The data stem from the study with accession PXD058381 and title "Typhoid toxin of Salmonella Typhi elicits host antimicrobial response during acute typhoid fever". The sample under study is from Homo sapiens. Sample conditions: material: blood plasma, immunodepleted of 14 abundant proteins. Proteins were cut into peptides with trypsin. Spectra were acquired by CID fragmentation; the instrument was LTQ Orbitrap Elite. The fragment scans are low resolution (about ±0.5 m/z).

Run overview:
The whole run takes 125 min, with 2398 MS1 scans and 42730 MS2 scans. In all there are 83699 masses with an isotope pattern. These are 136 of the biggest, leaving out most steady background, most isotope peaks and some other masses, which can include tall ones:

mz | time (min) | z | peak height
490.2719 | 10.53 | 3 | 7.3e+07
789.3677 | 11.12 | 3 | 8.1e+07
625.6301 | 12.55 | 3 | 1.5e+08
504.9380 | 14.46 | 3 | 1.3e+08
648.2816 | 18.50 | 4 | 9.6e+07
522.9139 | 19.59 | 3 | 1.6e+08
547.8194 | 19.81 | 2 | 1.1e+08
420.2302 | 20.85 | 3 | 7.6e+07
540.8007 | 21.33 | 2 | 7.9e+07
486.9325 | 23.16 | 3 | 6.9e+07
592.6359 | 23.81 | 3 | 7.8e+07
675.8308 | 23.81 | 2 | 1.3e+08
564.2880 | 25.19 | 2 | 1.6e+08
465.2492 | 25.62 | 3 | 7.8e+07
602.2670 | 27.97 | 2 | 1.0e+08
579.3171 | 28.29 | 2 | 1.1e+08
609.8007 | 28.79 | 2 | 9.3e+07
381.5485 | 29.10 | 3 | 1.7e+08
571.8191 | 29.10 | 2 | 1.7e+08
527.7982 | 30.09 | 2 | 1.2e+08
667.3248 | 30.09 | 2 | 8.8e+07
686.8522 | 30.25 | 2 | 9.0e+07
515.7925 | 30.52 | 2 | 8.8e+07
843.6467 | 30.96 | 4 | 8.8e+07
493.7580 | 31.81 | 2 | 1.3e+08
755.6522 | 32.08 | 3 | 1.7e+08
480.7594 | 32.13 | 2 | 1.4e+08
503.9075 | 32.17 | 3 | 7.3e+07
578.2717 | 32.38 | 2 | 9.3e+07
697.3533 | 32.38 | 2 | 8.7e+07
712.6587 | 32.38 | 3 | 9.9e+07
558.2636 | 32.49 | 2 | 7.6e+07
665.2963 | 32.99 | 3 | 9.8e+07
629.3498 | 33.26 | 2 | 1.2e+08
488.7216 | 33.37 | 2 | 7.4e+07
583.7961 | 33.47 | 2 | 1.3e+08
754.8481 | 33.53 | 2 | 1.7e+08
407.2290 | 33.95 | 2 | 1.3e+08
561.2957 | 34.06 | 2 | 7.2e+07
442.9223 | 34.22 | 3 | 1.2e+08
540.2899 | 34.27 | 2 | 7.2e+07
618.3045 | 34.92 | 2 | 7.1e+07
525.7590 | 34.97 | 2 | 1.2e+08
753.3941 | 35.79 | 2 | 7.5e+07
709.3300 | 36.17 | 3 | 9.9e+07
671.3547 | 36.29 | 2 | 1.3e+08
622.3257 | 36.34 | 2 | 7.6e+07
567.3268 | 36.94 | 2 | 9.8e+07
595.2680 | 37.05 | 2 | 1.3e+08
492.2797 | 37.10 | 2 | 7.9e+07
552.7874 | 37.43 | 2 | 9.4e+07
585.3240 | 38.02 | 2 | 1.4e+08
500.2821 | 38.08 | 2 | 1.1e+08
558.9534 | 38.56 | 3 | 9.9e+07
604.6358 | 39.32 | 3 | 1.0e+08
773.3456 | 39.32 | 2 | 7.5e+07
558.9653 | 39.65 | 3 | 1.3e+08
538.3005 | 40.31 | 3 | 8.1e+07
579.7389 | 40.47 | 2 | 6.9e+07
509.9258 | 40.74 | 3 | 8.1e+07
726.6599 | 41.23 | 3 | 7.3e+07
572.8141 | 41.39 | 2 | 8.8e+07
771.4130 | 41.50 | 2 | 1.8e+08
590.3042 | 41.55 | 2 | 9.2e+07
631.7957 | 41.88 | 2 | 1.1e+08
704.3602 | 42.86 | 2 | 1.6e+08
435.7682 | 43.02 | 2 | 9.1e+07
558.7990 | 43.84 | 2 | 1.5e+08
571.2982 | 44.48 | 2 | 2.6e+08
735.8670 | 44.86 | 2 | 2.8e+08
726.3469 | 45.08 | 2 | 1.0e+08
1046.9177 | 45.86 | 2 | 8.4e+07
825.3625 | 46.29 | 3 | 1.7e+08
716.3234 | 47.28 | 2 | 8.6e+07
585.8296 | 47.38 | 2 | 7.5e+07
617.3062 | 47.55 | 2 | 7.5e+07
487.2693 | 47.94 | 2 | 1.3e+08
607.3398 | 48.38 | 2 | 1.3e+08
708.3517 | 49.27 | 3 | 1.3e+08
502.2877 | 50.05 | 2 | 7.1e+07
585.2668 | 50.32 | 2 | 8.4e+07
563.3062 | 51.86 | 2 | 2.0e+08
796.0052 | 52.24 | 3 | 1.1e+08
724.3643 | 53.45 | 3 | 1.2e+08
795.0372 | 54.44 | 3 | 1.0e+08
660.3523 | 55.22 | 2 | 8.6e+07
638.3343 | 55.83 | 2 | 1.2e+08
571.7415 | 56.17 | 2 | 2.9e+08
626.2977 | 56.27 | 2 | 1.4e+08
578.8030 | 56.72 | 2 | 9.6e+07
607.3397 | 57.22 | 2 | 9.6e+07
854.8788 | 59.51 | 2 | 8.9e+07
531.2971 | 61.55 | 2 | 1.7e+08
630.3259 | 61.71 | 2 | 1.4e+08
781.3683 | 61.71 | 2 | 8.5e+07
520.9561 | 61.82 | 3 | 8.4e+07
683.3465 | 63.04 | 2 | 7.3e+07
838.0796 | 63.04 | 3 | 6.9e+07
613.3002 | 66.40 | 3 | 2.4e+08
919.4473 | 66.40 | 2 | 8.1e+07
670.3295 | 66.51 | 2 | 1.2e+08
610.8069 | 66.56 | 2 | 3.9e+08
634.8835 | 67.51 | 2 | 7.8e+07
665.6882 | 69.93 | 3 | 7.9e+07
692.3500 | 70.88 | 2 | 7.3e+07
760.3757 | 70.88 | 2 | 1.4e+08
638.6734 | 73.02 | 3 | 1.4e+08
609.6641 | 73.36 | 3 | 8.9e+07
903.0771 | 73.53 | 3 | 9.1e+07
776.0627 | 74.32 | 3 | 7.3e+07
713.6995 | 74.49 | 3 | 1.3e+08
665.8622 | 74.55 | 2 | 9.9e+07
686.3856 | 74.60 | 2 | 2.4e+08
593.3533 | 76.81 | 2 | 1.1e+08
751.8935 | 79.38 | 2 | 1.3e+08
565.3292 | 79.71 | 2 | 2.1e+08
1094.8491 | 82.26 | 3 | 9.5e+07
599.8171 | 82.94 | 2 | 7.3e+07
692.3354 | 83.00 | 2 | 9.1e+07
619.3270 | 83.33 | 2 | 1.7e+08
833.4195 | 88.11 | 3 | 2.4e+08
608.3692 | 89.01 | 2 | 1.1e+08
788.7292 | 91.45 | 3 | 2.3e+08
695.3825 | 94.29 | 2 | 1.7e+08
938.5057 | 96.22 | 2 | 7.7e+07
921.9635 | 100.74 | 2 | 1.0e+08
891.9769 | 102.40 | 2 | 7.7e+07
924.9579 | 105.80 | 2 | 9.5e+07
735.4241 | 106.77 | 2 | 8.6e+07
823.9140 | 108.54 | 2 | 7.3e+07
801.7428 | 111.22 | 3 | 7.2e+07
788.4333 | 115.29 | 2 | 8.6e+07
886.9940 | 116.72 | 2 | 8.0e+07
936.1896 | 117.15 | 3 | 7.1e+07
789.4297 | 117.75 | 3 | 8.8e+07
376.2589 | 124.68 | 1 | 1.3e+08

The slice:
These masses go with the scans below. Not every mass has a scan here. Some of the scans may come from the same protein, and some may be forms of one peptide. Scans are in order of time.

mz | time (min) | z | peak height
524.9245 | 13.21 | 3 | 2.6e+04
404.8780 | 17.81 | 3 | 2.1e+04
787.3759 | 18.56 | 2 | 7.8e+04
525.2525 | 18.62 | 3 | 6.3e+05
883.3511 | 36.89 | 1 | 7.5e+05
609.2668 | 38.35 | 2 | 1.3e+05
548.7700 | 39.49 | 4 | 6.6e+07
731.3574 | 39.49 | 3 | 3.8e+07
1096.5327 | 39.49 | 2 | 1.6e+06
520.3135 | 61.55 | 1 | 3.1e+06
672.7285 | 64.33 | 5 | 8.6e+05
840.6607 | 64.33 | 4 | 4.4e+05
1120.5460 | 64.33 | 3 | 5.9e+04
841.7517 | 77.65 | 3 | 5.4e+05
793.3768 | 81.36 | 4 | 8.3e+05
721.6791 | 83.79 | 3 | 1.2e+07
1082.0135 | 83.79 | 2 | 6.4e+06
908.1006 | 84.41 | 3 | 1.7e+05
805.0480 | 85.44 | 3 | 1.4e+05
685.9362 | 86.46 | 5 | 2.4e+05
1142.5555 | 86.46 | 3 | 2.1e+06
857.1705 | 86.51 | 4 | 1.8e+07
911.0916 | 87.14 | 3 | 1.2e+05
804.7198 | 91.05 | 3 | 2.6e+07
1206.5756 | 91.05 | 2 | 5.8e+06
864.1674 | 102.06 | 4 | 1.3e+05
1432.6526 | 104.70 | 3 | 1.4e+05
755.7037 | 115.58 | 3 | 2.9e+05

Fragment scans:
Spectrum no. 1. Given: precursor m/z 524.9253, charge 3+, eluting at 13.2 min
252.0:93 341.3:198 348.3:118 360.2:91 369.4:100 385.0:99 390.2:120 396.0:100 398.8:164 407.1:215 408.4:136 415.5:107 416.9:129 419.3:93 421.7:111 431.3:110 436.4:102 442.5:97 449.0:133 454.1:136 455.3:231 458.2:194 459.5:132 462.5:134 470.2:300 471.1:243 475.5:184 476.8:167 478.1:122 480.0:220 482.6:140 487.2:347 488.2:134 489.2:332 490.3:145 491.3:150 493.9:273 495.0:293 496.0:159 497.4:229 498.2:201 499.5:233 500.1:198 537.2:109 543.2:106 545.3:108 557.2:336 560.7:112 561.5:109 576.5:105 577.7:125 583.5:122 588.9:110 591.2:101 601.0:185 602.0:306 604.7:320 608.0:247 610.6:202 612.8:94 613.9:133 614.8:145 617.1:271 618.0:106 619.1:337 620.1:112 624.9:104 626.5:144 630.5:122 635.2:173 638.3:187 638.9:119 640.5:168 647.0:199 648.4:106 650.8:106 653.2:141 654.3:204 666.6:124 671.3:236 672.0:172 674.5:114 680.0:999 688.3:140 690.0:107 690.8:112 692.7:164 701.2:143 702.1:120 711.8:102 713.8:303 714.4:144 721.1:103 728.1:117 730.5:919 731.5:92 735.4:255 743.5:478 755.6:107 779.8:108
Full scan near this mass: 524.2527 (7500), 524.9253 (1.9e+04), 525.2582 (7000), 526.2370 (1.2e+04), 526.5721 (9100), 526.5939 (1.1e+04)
Suggested sequence: ITC(cam)RNGQWSEPPK (99%)
Assignments:
680.0: y11 2+
730.5: y12 2+
743.5: y6
487.2: y12 3+
557.2: y5
713.8: b12 2+
470.2: y4
436.4: y7 2+

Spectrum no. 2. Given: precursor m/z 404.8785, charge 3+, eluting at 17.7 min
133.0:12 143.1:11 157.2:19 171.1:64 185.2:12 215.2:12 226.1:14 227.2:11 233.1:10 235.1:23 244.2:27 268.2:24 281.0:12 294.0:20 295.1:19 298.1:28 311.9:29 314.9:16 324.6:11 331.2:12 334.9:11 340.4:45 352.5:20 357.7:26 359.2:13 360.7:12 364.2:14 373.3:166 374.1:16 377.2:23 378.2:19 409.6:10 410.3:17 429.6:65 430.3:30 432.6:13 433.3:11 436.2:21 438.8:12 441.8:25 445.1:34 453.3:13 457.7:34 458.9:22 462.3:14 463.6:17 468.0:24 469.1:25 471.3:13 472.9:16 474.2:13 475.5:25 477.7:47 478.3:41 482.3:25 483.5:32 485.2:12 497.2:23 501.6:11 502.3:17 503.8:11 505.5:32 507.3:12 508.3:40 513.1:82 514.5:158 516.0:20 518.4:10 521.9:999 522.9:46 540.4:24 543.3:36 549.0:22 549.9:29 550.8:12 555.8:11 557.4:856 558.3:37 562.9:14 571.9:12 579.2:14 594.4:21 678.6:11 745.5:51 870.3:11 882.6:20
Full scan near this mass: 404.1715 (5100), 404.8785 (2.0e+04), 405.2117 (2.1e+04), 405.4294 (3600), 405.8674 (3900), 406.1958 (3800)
Suggested sequence: VAC(cam)HPGYALPK (99%)
Assignments:
521.9: y9 2+
557.4: y10 2+
373.3: y7 2+
513.1: y9-H2O 2+ or y9-NH3 2+
171.1: b2
745.5: y7
311.9: b6 2+
244.2: y2
441.8: y8 2+
882.6: y8

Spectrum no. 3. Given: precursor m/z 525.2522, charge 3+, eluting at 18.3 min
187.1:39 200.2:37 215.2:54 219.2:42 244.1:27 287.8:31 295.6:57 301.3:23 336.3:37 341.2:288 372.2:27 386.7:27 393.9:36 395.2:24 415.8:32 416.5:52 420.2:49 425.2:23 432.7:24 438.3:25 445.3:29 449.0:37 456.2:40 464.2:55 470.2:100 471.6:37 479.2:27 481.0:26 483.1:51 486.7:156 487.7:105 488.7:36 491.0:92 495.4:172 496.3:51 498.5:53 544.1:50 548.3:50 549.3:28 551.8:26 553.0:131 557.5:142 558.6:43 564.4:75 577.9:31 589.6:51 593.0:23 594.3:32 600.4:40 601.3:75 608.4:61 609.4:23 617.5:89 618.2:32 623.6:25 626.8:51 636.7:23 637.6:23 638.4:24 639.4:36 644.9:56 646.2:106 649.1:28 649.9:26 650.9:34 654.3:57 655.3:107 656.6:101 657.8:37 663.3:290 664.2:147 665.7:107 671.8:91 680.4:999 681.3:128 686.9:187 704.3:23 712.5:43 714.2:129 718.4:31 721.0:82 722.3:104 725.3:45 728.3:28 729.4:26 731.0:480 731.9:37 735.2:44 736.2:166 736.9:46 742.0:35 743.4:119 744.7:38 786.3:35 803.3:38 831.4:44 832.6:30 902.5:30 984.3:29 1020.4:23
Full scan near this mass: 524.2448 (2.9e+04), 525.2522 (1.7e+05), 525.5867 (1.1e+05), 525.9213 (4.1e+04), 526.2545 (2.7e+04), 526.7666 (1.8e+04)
Relative to scan 1, this peptide measures about 0.98 Da heavier. The peaks in common include that scan's b12 2+, y4, y5, y6 and y11 2+.
Suggested sequence: ITC(cam)RN(deam)GQWSEPPK (85%)
Assignments:
680.4: y11 2+
731.0: y12 2+
341.2: y3
557.5: y5
553.0: b9 2+
714.2: b12 2+
743.4: y6
665.7: b11 2+
646.2: b5
470.2: y4
617.5: b10 2+
215.2: b2
831.4: b7
558.6: y5 13C
832.6: b7 13C
244.1: y2

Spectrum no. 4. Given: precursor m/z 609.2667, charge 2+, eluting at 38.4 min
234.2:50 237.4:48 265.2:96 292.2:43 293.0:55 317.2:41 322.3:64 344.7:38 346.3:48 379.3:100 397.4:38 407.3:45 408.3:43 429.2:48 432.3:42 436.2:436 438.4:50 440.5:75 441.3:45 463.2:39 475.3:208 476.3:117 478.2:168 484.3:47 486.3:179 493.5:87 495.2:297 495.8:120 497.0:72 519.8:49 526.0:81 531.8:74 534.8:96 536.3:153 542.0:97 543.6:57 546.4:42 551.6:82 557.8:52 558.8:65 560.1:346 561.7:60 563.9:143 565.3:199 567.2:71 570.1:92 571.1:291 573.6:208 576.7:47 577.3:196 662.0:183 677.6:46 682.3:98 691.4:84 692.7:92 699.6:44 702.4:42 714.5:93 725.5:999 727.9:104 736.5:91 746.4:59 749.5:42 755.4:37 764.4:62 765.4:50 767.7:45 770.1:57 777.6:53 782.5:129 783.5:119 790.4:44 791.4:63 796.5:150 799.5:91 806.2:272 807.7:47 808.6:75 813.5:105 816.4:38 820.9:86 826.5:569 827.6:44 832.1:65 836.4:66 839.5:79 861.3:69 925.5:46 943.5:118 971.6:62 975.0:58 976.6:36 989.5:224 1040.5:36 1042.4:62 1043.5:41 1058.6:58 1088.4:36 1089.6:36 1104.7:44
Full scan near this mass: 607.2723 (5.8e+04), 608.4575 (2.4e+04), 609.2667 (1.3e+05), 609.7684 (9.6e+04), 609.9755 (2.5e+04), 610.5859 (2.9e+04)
Suggested sequence: (fo)-LSYTC(cam)EGGFR (80%) or LS(fo)YTC(cam)EGGFR (10%)
The peaks do not settle the modification site.
Assignments for the first candidate:
725.5: y6
826.5: y7
436.2: y4
495.2: y8 2+
989.5: y8
475.3: b4-H2O
565.3: y5
379.3: y3
839.5: b7
322.3: y2
764.4: b6-H2O
1058.6: y9-H2O
827.6: y7 13C
1043.5: b9

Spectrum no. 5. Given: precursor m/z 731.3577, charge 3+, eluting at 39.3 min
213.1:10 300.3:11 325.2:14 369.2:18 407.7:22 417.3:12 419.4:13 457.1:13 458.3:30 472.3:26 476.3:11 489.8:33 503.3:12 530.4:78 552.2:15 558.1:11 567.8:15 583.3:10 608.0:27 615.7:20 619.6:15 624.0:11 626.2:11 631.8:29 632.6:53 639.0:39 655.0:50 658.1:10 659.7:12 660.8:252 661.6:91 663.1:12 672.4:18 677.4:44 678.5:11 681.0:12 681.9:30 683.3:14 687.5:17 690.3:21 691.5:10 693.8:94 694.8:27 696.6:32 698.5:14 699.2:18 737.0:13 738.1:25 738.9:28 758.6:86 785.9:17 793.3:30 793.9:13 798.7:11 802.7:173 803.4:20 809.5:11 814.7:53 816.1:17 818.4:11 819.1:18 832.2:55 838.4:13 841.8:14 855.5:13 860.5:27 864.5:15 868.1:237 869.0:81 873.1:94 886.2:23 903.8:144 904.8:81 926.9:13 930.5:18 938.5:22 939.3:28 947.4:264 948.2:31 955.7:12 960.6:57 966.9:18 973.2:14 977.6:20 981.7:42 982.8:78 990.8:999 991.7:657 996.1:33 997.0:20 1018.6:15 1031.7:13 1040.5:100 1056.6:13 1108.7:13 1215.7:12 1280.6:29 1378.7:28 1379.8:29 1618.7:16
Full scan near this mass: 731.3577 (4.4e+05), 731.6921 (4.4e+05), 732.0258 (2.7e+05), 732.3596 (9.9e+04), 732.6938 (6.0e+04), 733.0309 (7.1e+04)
Suggested sequence: IVSSAMEPDREYHFGQAVR (99%)
Assignments:
990.8: y17 2+
947.4: y16 2+
660.8: y17 3+
868.1: y14 2+
802.7: y13 2+
903.8: y15 2+
1040.5: y18 2+
693.8: y18 3+
758.6: b13 2+
530.4: y5
832.2: b14 2+
677.4: y6
981.7: y17-H2O 2+
458.3: b5
1379.8: b12 13C
1378.7: b12
860.5: b15 2+
738.1: y12 2+
678.5: y6 13C

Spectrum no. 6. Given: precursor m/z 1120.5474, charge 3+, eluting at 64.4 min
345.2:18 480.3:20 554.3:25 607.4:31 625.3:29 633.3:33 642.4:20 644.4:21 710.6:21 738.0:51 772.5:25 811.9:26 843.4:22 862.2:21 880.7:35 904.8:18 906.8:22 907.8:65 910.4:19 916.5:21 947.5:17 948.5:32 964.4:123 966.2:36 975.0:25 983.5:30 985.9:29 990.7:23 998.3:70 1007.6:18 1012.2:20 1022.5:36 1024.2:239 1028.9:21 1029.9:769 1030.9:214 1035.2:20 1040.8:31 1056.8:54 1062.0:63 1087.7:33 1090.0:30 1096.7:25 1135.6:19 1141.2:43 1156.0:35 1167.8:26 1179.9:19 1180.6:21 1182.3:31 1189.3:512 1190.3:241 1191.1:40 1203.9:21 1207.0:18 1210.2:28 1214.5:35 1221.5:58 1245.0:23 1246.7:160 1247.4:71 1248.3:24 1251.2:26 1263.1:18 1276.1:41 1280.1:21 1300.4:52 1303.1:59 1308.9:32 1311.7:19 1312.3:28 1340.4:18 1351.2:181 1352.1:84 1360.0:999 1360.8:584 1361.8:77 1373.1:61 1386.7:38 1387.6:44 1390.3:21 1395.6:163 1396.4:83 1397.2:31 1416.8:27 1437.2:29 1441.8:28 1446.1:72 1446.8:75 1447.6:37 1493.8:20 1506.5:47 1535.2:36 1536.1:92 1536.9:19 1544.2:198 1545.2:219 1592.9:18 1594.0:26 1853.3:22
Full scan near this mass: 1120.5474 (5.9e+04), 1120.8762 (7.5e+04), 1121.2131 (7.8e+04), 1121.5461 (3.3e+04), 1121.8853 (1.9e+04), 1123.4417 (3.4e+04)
Suggested sequence: C(cam)LPVTAPEN(deam)GKIVSSAMEPDREYHFGQAVR (85%)
Assignments:
1360.0: y24 2+
1029.9: y28 3+ or b28 3+
1189.3: y21 2+
1544.2: y28 2+ or b28 2+
1395.6: y25 2+
1246.7: y22 2+
964.4: y26 3+
1022.5: b10-H2O
983.5: b9
1096.7: y19 2+
990.7: y17 2+
642.4: b6
345.2: y3

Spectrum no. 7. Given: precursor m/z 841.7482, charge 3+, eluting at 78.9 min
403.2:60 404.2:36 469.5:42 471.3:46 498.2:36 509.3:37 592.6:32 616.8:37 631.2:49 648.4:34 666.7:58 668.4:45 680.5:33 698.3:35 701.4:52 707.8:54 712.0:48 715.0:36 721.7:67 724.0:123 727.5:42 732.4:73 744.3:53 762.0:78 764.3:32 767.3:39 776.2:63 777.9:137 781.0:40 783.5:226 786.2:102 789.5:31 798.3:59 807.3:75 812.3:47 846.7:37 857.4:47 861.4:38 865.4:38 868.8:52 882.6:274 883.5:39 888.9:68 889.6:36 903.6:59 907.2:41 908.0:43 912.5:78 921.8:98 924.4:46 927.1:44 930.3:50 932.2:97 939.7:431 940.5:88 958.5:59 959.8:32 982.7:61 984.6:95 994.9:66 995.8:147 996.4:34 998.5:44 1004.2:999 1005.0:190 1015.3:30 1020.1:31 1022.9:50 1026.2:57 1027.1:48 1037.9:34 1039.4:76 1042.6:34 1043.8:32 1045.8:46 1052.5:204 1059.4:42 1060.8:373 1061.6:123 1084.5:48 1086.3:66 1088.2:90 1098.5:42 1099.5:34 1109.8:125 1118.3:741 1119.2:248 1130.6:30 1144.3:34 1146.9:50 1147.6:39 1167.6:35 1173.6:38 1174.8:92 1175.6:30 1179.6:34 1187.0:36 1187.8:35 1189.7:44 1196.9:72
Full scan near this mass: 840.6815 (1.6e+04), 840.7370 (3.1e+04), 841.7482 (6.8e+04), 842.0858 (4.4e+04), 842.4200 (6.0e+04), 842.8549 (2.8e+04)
Suggested sequence: SSIDIENGFISESQYTYALKEK selected as M+1 (80%) or SSIDIEN(deam)GFISESQYTYALKEK (10%)
Assignments for the first candidate:
1004.2: y17 2+
1118.3: y19 2+
939.7: y16 2+
1060.8: y18 2+
882.6: y15 2+
783.5: y20 3+
724.0: y12 2+
1174.8: y20 2+
403.2: b4

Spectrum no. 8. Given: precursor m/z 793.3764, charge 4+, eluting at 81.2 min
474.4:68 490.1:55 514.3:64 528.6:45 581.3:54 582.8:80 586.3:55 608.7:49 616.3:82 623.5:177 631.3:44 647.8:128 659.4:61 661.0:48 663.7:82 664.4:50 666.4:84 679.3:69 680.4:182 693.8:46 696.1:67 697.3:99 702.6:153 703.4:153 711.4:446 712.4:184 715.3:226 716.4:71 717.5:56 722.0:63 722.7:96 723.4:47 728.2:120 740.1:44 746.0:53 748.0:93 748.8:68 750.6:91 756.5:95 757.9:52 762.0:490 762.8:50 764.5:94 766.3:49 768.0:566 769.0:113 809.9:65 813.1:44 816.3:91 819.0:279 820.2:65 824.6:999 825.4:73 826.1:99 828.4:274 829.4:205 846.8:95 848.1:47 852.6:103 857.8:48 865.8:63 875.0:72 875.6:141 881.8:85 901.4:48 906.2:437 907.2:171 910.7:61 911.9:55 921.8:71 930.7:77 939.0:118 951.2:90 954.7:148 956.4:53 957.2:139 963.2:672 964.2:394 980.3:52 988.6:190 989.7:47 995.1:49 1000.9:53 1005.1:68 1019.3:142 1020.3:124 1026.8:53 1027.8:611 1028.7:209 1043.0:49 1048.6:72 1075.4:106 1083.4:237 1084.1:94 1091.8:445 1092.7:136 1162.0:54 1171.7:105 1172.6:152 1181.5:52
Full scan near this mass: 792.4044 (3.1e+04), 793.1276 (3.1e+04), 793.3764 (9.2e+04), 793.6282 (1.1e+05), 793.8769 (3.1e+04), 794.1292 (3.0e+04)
Suggested sequence: DGEKVSVLC(cam)QENYLIQEGEEITC(cam)KDGR selected as M+1 (90%)
Assignments:
824.6: y14 2+
963.2: y16 2+
1027.8: y17 2+
768.0: y13 2+
762.0: b13 2+
711.4: y12 2+
1091.8: y18 2+
906.2: y15 2+
828.4: b8
715.3: b7
988.6: b9
680.4: b12 2+
623.5: b11 2+
728.2: y18 3+
939.0: b16 2+
1171.7: y19 2+
697.3: b7-H2O
616.3: b6
716.4: b7 13C
989.7: b9 13C

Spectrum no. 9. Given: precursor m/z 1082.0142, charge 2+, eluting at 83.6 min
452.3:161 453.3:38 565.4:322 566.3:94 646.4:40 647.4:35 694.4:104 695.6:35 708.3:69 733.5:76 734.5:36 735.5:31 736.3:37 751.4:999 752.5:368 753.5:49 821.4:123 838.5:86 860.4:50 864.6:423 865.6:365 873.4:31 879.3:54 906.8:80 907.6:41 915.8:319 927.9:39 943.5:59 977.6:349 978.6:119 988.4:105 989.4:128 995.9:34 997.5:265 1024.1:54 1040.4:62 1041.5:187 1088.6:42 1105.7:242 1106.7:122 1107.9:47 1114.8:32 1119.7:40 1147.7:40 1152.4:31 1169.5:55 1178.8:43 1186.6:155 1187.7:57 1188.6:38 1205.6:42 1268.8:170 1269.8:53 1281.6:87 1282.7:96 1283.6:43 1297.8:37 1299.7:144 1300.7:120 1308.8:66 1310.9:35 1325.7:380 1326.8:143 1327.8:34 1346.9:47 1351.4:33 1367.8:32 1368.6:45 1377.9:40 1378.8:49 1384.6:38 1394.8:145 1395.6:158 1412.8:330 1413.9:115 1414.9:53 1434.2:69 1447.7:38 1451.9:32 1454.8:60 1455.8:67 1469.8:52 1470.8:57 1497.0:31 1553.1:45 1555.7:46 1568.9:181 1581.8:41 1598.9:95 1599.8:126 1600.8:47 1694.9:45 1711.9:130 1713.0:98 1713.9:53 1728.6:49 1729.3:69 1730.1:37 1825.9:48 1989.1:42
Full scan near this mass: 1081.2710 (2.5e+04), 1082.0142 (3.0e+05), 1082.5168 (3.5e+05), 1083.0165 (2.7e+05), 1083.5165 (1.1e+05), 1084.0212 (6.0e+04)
Suggested sequence: AVYTC(cam)NEGYQLLGEINYR (99%)
Assignments:
751.4: y6
864.6: y7
1325.7: y11
752.5: y6 13C
977.6: y8
1412.8: b12
565.4: y4
915.8: y15 2+
1105.7: y9
1041.5: b9-NH3
1568.9: y13
1268.8: y10
452.3: y3
1186.6: b10
1394.8: b12-H2O
1299.7: b11
1326.8: y11 13C
1711.9: b15
821.4: b7-NH3
1106.7: y9 13C
1300.7: b11 13C
978.6: y8 13C
1413.9: b12 13C
694.4: y5
1713.0: b15 13C
1282.7: b11-NH3
1598.9: b14
566.3: y4 13C
1281.6: b11-H2O
838.5: b7
733.5: y6-H2O
1455.8: y12 13C
1308.8: y11-NH3
1040.4: b9-H2O
1454.8: y12
1187.7: b10 13C
1470.8: b13 13C
1169.5: b10-NH3
1269.8: y10 13C
1469.8: b13
1825.9: b16
1694.9: b15-NH3
1283.6: b11-NH3 13C
1989.1: b17
1088.6: y9-NH3
1581.8: b14-NH3
453.3: y3 13C
695.6: y5 13C
1451.9: b13-H2O

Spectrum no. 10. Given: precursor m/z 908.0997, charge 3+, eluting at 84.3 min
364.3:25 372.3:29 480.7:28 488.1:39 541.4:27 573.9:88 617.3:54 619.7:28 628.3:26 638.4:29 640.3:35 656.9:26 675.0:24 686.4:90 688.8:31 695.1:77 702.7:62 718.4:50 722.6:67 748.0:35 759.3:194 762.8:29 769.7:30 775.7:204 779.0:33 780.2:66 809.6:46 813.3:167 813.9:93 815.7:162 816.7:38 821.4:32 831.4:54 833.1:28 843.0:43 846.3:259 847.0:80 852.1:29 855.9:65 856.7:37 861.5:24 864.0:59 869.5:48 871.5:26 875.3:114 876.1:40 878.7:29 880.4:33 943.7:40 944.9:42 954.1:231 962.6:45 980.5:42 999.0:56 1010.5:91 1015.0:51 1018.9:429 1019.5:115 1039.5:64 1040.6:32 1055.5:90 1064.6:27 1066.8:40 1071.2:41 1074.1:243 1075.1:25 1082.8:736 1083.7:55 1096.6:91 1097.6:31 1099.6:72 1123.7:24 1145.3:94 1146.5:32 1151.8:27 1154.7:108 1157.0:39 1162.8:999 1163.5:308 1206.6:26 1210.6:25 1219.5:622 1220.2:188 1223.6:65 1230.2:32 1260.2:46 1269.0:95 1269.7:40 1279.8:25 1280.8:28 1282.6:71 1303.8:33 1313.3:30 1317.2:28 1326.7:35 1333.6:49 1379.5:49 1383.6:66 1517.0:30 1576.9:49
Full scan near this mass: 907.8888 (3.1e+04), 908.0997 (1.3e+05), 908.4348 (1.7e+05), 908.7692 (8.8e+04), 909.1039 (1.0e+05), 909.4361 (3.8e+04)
Suggested sequence: VSVLC(cam)QENYLIQEGEEITC(cam)KD(-h2o)GR (75%) or VSVLC(cam)QENYLIQEGEEIT(-h2o)C(cam)KDGR (15%)
The peaks do not settle the modification site.
Assignments for the first candidate:
1162.8: y19 2+
1082.8: y18 2+
1219.5: y20 2+
1018.9: y17 2+
846.3: y21 3+
954.1: y16 2+
775.7: y19 3+
759.3: y13 2+
813.3: y20 3+ or y7-H2O
815.7: y14 2+
875.3: y22 3+
1269.0: y21 2+
573.9: y10 2+
617.3: y5
831.4: y7
718.4: y6
1576.9: b13
638.4: y11 2+
1206.6: b10

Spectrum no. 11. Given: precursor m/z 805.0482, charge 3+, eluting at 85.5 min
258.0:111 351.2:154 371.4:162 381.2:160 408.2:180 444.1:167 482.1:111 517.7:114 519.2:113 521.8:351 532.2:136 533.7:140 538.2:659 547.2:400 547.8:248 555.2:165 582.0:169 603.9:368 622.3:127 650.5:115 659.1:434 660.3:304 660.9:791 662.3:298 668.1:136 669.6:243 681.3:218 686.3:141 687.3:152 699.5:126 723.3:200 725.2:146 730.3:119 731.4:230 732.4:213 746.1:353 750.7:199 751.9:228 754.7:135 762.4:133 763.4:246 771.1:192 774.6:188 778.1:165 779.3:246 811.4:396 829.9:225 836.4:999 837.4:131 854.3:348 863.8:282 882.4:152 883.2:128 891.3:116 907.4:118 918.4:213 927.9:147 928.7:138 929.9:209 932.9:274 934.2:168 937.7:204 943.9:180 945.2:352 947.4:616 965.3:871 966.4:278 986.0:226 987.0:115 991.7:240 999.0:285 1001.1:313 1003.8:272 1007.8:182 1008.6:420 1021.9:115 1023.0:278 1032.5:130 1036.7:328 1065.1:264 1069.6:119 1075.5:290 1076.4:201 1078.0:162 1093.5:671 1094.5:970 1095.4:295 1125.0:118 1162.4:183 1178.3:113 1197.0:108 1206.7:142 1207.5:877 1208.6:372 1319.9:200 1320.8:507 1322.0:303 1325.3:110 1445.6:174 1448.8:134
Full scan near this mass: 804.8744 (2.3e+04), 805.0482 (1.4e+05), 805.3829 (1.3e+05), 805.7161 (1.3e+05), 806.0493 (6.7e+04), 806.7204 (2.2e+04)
Suggested sequence: VSVLC(cam)QEN(deam)YLIQEGEEITC(cam)K (70%) or VSVLC(cam)QENYLIQ(deam)EGEEITC(cam)K (20%)
The peaks do not settle the modification site.
Assignments for the first candidate:
836.4: y7
1094.5: b9
1207.5: b10
965.3: y8
660.9: b11 2+
1093.5: y9
947.4: b16 2+ or y8-H2O
547.2: y9 2+
1208.6: b10 13C
603.9: y10 2+
1095.4: b9 13C
1075.5: y9-H2O
863.8: y14 2+
966.4: y8 13C
779.3: y6
1076.4: y9-H2O 13C
408.2: y3
381.2: b4-H2O
687.3: b6
882.4: b15 2+
927.9: y15 2+
837.4: y7 13C
1125.0: b19-H2O 2+

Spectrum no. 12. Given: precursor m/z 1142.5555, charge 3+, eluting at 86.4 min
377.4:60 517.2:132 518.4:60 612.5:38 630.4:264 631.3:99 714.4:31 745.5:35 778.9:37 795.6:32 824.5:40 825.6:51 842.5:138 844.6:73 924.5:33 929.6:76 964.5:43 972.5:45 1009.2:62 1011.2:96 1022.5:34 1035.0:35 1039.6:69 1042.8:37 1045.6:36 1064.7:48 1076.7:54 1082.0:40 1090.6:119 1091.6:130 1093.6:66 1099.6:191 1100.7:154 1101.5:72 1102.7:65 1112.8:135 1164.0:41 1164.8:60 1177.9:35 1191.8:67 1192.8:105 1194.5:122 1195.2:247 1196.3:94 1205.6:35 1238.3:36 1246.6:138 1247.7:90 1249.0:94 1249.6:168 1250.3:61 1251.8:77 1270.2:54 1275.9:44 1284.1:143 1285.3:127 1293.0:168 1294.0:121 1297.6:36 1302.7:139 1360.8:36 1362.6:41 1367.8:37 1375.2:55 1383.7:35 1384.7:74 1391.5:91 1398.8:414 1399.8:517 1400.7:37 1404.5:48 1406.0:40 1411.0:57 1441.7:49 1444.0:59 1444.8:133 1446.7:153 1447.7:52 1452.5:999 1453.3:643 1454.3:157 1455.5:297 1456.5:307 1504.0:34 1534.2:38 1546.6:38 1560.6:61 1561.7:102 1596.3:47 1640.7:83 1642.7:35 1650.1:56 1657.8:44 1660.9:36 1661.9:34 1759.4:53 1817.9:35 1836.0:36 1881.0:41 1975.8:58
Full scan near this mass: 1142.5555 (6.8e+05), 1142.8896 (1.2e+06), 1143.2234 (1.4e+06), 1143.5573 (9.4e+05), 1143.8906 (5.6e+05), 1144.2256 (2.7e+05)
Suggested sequence: FSC(cam)KPGFTIVGPNSVQC(cam)YHFGLSPDLPIC(cam)K (99%)
Assignments:
1452.5: y26 2+
1398.8: b25 2+
1455.5: b26 2+
630.4: y5
1099.6: y10
1100.7: y10 13C
1446.7: b26-NH3 2+ or b26-H2O 2+
1284.1: b23-H2O 2+ or b23-NH3 2+
1246.6: y11
842.5: y7
517.2: y4
1194.5: b11 or y21 2+
1090.6: b19 2+
1192.8: b21 2+
631.3: y5 13C
1011.2: y17 2+
1249.0: b22 2+
1247.7: y11 13C
1640.7: b29 2+
929.6: y8
518.4: y4 13C
1375.2: y24 2+
1596.3: y28 2+
1042.8: y9
1383.7: y12
745.5: y6
1504.0: b27 2+

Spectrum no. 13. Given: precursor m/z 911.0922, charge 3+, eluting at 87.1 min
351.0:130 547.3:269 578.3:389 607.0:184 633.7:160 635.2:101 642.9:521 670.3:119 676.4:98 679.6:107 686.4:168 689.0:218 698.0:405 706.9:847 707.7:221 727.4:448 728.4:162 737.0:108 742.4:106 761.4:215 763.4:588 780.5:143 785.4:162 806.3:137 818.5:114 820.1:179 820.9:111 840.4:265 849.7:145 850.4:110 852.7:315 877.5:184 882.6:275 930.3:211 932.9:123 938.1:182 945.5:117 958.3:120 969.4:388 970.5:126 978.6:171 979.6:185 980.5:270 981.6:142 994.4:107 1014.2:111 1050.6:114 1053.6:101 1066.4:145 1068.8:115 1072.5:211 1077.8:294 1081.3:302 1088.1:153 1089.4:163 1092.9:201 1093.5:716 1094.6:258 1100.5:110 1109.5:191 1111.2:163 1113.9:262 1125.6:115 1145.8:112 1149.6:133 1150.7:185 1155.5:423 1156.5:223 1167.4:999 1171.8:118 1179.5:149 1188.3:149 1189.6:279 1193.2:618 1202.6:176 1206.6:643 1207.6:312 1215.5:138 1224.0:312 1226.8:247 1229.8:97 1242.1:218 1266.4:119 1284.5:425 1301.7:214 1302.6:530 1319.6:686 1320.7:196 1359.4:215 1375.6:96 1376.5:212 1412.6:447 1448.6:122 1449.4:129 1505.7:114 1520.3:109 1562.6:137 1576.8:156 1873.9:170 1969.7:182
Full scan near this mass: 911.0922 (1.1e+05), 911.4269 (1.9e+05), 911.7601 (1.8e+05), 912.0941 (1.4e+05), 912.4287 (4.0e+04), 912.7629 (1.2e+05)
Suggested sequence: VSVLC(cam)QENYLIQEGEEITC(triox)KDGR (80%)
Assignments:
1167.4: y19 2+
706.9: y12 2+
1093.5: b9
1319.6: b11
1206.6: b10
1193.2: b20 2+
763.4: y13 2+
642.9: y11 2+
727.4: y6
1412.6: y12
1284.5: y11
1155.5: y10
578.3: y10 2+
969.4: y8
1224.0: y20 2+
1207.6: b10 13C
1189.6: b10-NH3
547.3: y14 3+ or b9 2+
840.4: y7
1094.6: b9 13C
1156.5: y10 13C
930.3: b8
1320.7: b11 13C
820.1: y14 2+
1873.9: b16-H2O
728.4: y6 13C
1576.8: b13
970.5: y8 13C
670.3: b6-NH3
1053.6: b18 2+

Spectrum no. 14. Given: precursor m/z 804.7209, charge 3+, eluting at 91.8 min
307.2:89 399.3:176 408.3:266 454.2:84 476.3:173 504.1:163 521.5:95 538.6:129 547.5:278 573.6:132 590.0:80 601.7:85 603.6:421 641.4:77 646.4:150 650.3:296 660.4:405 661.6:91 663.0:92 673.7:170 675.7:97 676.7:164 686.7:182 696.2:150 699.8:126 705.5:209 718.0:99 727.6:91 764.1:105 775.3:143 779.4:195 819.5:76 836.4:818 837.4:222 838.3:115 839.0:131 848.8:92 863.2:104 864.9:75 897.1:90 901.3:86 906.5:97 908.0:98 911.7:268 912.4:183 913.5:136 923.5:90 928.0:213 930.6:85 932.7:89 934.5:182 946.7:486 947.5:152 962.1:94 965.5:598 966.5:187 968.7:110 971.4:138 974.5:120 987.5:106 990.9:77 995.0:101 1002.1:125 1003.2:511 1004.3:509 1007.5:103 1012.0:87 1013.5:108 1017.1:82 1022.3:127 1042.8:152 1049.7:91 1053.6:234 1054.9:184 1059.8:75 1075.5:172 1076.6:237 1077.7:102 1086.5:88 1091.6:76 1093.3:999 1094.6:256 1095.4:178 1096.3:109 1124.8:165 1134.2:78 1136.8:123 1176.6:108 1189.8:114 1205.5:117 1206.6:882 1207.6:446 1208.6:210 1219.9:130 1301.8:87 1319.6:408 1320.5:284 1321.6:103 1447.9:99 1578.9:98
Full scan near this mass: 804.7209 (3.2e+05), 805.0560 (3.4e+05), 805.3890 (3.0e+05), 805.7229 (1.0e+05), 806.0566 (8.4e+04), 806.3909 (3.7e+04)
Suggested sequence: VSVLC(cam)QENYLIQEGEEITC(cam)K (99%)
Assignments:
1093.3: y9
1206.6: y10 or b10
836.4: y7
965.5: y8
1003.2: b17 2+
946.7: b16 2+
603.6: y10 2+ or b10 2+
1319.6: y11 or b11
660.4: y11 2+ or b11 2+
650.3: y5
547.5: y9 2+ or b9 2+
408.3: y3
1053.6: b18 2+
837.4: y7 13C
779.4: y6
966.5: y8 13C
912.4: b8-H2O
399.3: b4
1075.5: b9-H2O or y9-H2O
947.5: y8-H2O
1007.5: y16 2+
307.2: y2
930.6: b8
819.5: y7-NH3

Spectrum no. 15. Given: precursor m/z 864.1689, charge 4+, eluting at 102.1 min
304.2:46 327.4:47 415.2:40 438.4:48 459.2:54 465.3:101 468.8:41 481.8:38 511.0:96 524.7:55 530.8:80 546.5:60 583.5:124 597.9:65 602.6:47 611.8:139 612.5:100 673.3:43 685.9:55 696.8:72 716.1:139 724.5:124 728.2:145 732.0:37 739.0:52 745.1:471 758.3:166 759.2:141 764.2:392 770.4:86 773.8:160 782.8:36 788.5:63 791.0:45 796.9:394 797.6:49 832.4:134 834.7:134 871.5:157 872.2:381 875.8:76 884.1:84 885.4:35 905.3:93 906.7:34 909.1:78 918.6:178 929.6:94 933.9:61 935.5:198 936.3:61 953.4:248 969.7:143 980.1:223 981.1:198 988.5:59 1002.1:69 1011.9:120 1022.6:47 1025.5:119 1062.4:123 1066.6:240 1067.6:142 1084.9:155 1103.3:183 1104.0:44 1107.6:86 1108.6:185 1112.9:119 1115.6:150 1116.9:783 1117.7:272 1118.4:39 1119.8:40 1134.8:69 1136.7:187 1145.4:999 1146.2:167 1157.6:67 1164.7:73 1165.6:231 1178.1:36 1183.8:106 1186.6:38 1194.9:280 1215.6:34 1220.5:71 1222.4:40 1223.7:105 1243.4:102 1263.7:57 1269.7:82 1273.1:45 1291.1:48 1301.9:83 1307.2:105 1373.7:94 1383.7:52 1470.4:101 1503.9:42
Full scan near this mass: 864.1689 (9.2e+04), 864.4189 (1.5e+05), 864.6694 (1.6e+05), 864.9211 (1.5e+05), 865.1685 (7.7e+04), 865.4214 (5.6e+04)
Suggested sequence: (fo)-FSC(cam)KPGFTIVGPNSVQC(cam)YHFGLSPDLPIC(cam)K (65%) or FS(fo)C(cam)KPGFTIVGPNSVQC(cam)YHFGLSPDLPIC(cam)K (10%)
The peaks do not settle the modification site.
Assignments for the first candidate:
1145.4: y20 2+
1116.9: y19 2+
745.1: y19 3+ or y6
796.9: y21 3+
764.2: y20 3+
1194.9: y21 2+
953.4: b8
1066.6: b9
1165.6: b10
980.1: b26 3+
935.5: b8-H2O
1067.6: b9 13C
611.8: b11 2+
834.7: y22 3+
583.5: b10 2+
1025.5: y9-NH3
465.3: y8 2+
929.6: y8
1301.9: y23 2+
936.3: b8-H2O 13C
1383.7: y12
1178.1: b20 2+

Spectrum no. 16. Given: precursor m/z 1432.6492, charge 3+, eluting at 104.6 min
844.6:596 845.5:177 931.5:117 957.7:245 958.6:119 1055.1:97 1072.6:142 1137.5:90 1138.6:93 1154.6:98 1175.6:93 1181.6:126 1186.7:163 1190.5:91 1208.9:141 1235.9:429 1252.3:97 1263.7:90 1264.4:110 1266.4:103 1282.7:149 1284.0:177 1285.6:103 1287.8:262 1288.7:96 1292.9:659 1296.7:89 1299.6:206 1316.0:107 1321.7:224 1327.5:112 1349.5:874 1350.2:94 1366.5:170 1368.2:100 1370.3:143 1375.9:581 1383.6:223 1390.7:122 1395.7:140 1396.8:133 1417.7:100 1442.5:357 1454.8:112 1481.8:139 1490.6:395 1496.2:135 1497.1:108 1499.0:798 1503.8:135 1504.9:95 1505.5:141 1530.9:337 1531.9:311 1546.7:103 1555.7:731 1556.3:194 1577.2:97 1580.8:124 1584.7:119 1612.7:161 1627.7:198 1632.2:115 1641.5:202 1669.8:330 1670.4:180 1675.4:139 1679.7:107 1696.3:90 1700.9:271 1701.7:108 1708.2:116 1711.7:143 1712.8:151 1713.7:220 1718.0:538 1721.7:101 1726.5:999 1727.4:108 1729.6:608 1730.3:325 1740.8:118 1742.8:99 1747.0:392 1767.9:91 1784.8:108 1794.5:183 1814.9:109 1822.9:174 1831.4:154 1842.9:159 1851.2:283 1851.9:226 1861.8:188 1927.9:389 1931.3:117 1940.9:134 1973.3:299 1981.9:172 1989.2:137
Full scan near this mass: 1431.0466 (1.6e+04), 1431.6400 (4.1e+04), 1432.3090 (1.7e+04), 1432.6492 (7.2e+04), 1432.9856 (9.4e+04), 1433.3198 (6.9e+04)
Suggested sequence: AVYTC(cam)NEGYQLLGEIN(deam)YREC(cam)DTDGWTNDIPIC(cam)EVVK (85%)
Assignments:
1726.5: b29 2+
1349.5: y22 2+
1499.0: y25 2+
1555.7: b26 2+ or y26 2+
1292.9: y21 2+
1729.6: y29 2+
844.6: y7
1718.0: b29-H2O 2+
1235.9: y20 2+
1747.0: y15
1442.5: y24 2+
1530.9: y13
1531.9: y13 13C
1287.8: y11
957.7: y8
1383.6: b23 2+
1299.6: b11
1861.8: y16
1794.5: y30 2+
1670.4: b28 2+
845.5: y7 13C
1981.9: y33 2+
1186.7: y10 or b10
1612.7: b27 2+
1282.7: b11-NH3
1072.6: y9
1395.7: b12-NH3
1396.8: b12-NH3 13C
1580.8: b14-H2O
958.6: y8 13C
1288.7: y11 13C

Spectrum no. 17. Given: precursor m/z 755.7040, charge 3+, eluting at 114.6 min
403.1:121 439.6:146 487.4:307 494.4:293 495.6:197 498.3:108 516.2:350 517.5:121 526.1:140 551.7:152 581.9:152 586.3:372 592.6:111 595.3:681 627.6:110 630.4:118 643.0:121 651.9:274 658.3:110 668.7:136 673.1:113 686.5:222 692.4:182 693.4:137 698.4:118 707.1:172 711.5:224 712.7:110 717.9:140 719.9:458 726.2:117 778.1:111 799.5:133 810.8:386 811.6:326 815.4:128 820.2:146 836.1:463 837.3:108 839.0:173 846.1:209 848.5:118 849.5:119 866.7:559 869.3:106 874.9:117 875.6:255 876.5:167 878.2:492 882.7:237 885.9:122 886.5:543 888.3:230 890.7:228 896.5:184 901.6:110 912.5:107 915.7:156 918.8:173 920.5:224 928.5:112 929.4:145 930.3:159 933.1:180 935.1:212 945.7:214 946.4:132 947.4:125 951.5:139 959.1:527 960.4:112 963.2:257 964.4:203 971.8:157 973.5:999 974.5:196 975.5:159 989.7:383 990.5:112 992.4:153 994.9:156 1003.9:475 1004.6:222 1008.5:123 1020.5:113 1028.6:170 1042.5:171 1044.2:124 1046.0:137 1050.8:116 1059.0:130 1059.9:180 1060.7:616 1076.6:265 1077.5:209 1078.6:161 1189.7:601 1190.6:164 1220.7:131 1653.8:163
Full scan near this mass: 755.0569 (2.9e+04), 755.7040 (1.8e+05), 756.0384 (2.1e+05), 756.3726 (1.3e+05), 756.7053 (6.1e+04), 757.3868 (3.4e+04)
Suggested sequence: SSIDIENGFISESQYTYALK (99%)
Assignments:
973.5: y8
595.3: y5
1189.7: y10
886.5: y7
959.1: b17-H2O 2+
1003.9: b18 2+
836.1: b15 2+
810.8: y14 2+
989.7: y17 2+
586.3: y10-H2O 2+
516.2: b5
487.4: y8 2+
494.4: y4
651.9: y11 2+
1076.6: b10
875.6: y15 2+
1077.5: b10 13C
974.5: y8 13C
1190.6: y10 13C
551.7: y9 2+
1046.0: y18 2+
946.4: b9-NH3
403.1: b4

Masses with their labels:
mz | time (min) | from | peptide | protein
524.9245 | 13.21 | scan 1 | ITC(cam)RNGQWSEPPK | CFH (or a close relative)
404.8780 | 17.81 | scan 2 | VAC(cam)HPGYALPK | CFH
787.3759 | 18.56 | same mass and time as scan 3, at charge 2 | ITC(cam)RN(deam)GQWSEPPK | CFH (or a close relative)
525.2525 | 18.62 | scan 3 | ITC(cam)RN(deam)GQWSEPPK | CFH (or a close relative)
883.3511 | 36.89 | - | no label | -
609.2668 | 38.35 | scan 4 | (fo)-LSYTC(cam)EGGFR (site uncertain) | CFH
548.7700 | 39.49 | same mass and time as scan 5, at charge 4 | IVSSAMEPDREYHFGQAVR | CFH
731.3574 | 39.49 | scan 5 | IVSSAMEPDREYHFGQAVR | CFH
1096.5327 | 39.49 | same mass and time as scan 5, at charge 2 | IVSSAMEPDREYHFGQAVR | CFH
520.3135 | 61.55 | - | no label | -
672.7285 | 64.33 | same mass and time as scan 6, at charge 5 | C(cam)LPVTAPEN(deam)GKIVSSAMEPDREYHFGQAVR | CFH
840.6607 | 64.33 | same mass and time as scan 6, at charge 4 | C(cam)LPVTAPEN(deam)GKIVSSAMEPDREYHFGQAVR | CFH
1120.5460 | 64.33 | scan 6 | C(cam)LPVTAPEN(deam)GKIVSSAMEPDREYHFGQAVR | CFH
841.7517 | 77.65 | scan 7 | SSIDIENGFISESQYTYALKEK selected as M+1 (modification uncertain) | CFH
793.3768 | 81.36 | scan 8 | DGEKVSVLC(cam)QENYLIQEGEEITC(cam)KDGR selected as M+1 | CFH
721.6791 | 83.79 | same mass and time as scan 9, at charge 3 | AVYTC(cam)NEGYQLLGEINYR | CFH
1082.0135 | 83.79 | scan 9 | AVYTC(cam)NEGYQLLGEINYR | CFH
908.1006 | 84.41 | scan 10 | VSVLC(cam)QENYLIQEGEEITC(cam)KD(-h2o)GR (site uncertain) | CFH
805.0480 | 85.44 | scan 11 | VSVLC(cam)QEN(deam)YLIQEGEEITC(cam)K (site uncertain) | CFH
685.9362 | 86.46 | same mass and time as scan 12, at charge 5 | FSC(cam)KPGFTIVGPNSVQC(cam)YHFGLSPDLPIC(cam)K | CFH
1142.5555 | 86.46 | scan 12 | FSC(cam)KPGFTIVGPNSVQC(cam)YHFGLSPDLPIC(cam)K | CFH
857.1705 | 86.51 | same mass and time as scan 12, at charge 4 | FSC(cam)KPGFTIVGPNSVQC(cam)YHFGLSPDLPIC(cam)K | CFH
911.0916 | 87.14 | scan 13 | VSVLC(cam)QENYLIQEGEEITC(triox)KDGR (uncertain) | CFH, if the peptide is right
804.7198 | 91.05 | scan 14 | VSVLC(cam)QENYLIQEGEEITC(cam)K | CFH
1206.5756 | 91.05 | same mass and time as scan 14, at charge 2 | VSVLC(cam)QENYLIQEGEEITC(cam)K | CFH
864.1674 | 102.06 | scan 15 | (fo)-FSC(cam)KPGFTIVGPNSVQC(cam)YHFGLSPDLPIC(cam)K (uncertain) | CFH, if the peptide is right
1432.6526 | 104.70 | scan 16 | AVYTC(cam)NEGYQLLGEIN(deam)YREC(cam)DTDGWTNDIPIC(cam)EVVK | CFH
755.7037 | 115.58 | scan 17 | SSIDIENGFISESQYTYALK | CFH

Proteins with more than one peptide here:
- Scans 1, 2, 3, 4, 5, 6, 7, 8, 9, 10, 11, 12, 14, 16 and 17: 13 peptides of Complement factor H (CFH, P08603). These scans cover residues 110-175, 414-424, 451-472, 595-624, 831-857, 897-906 and 1150-1162 of its 1231 residues. 1 of the peptides could also come from a close relative. Scans 13 and 15 may belong here too.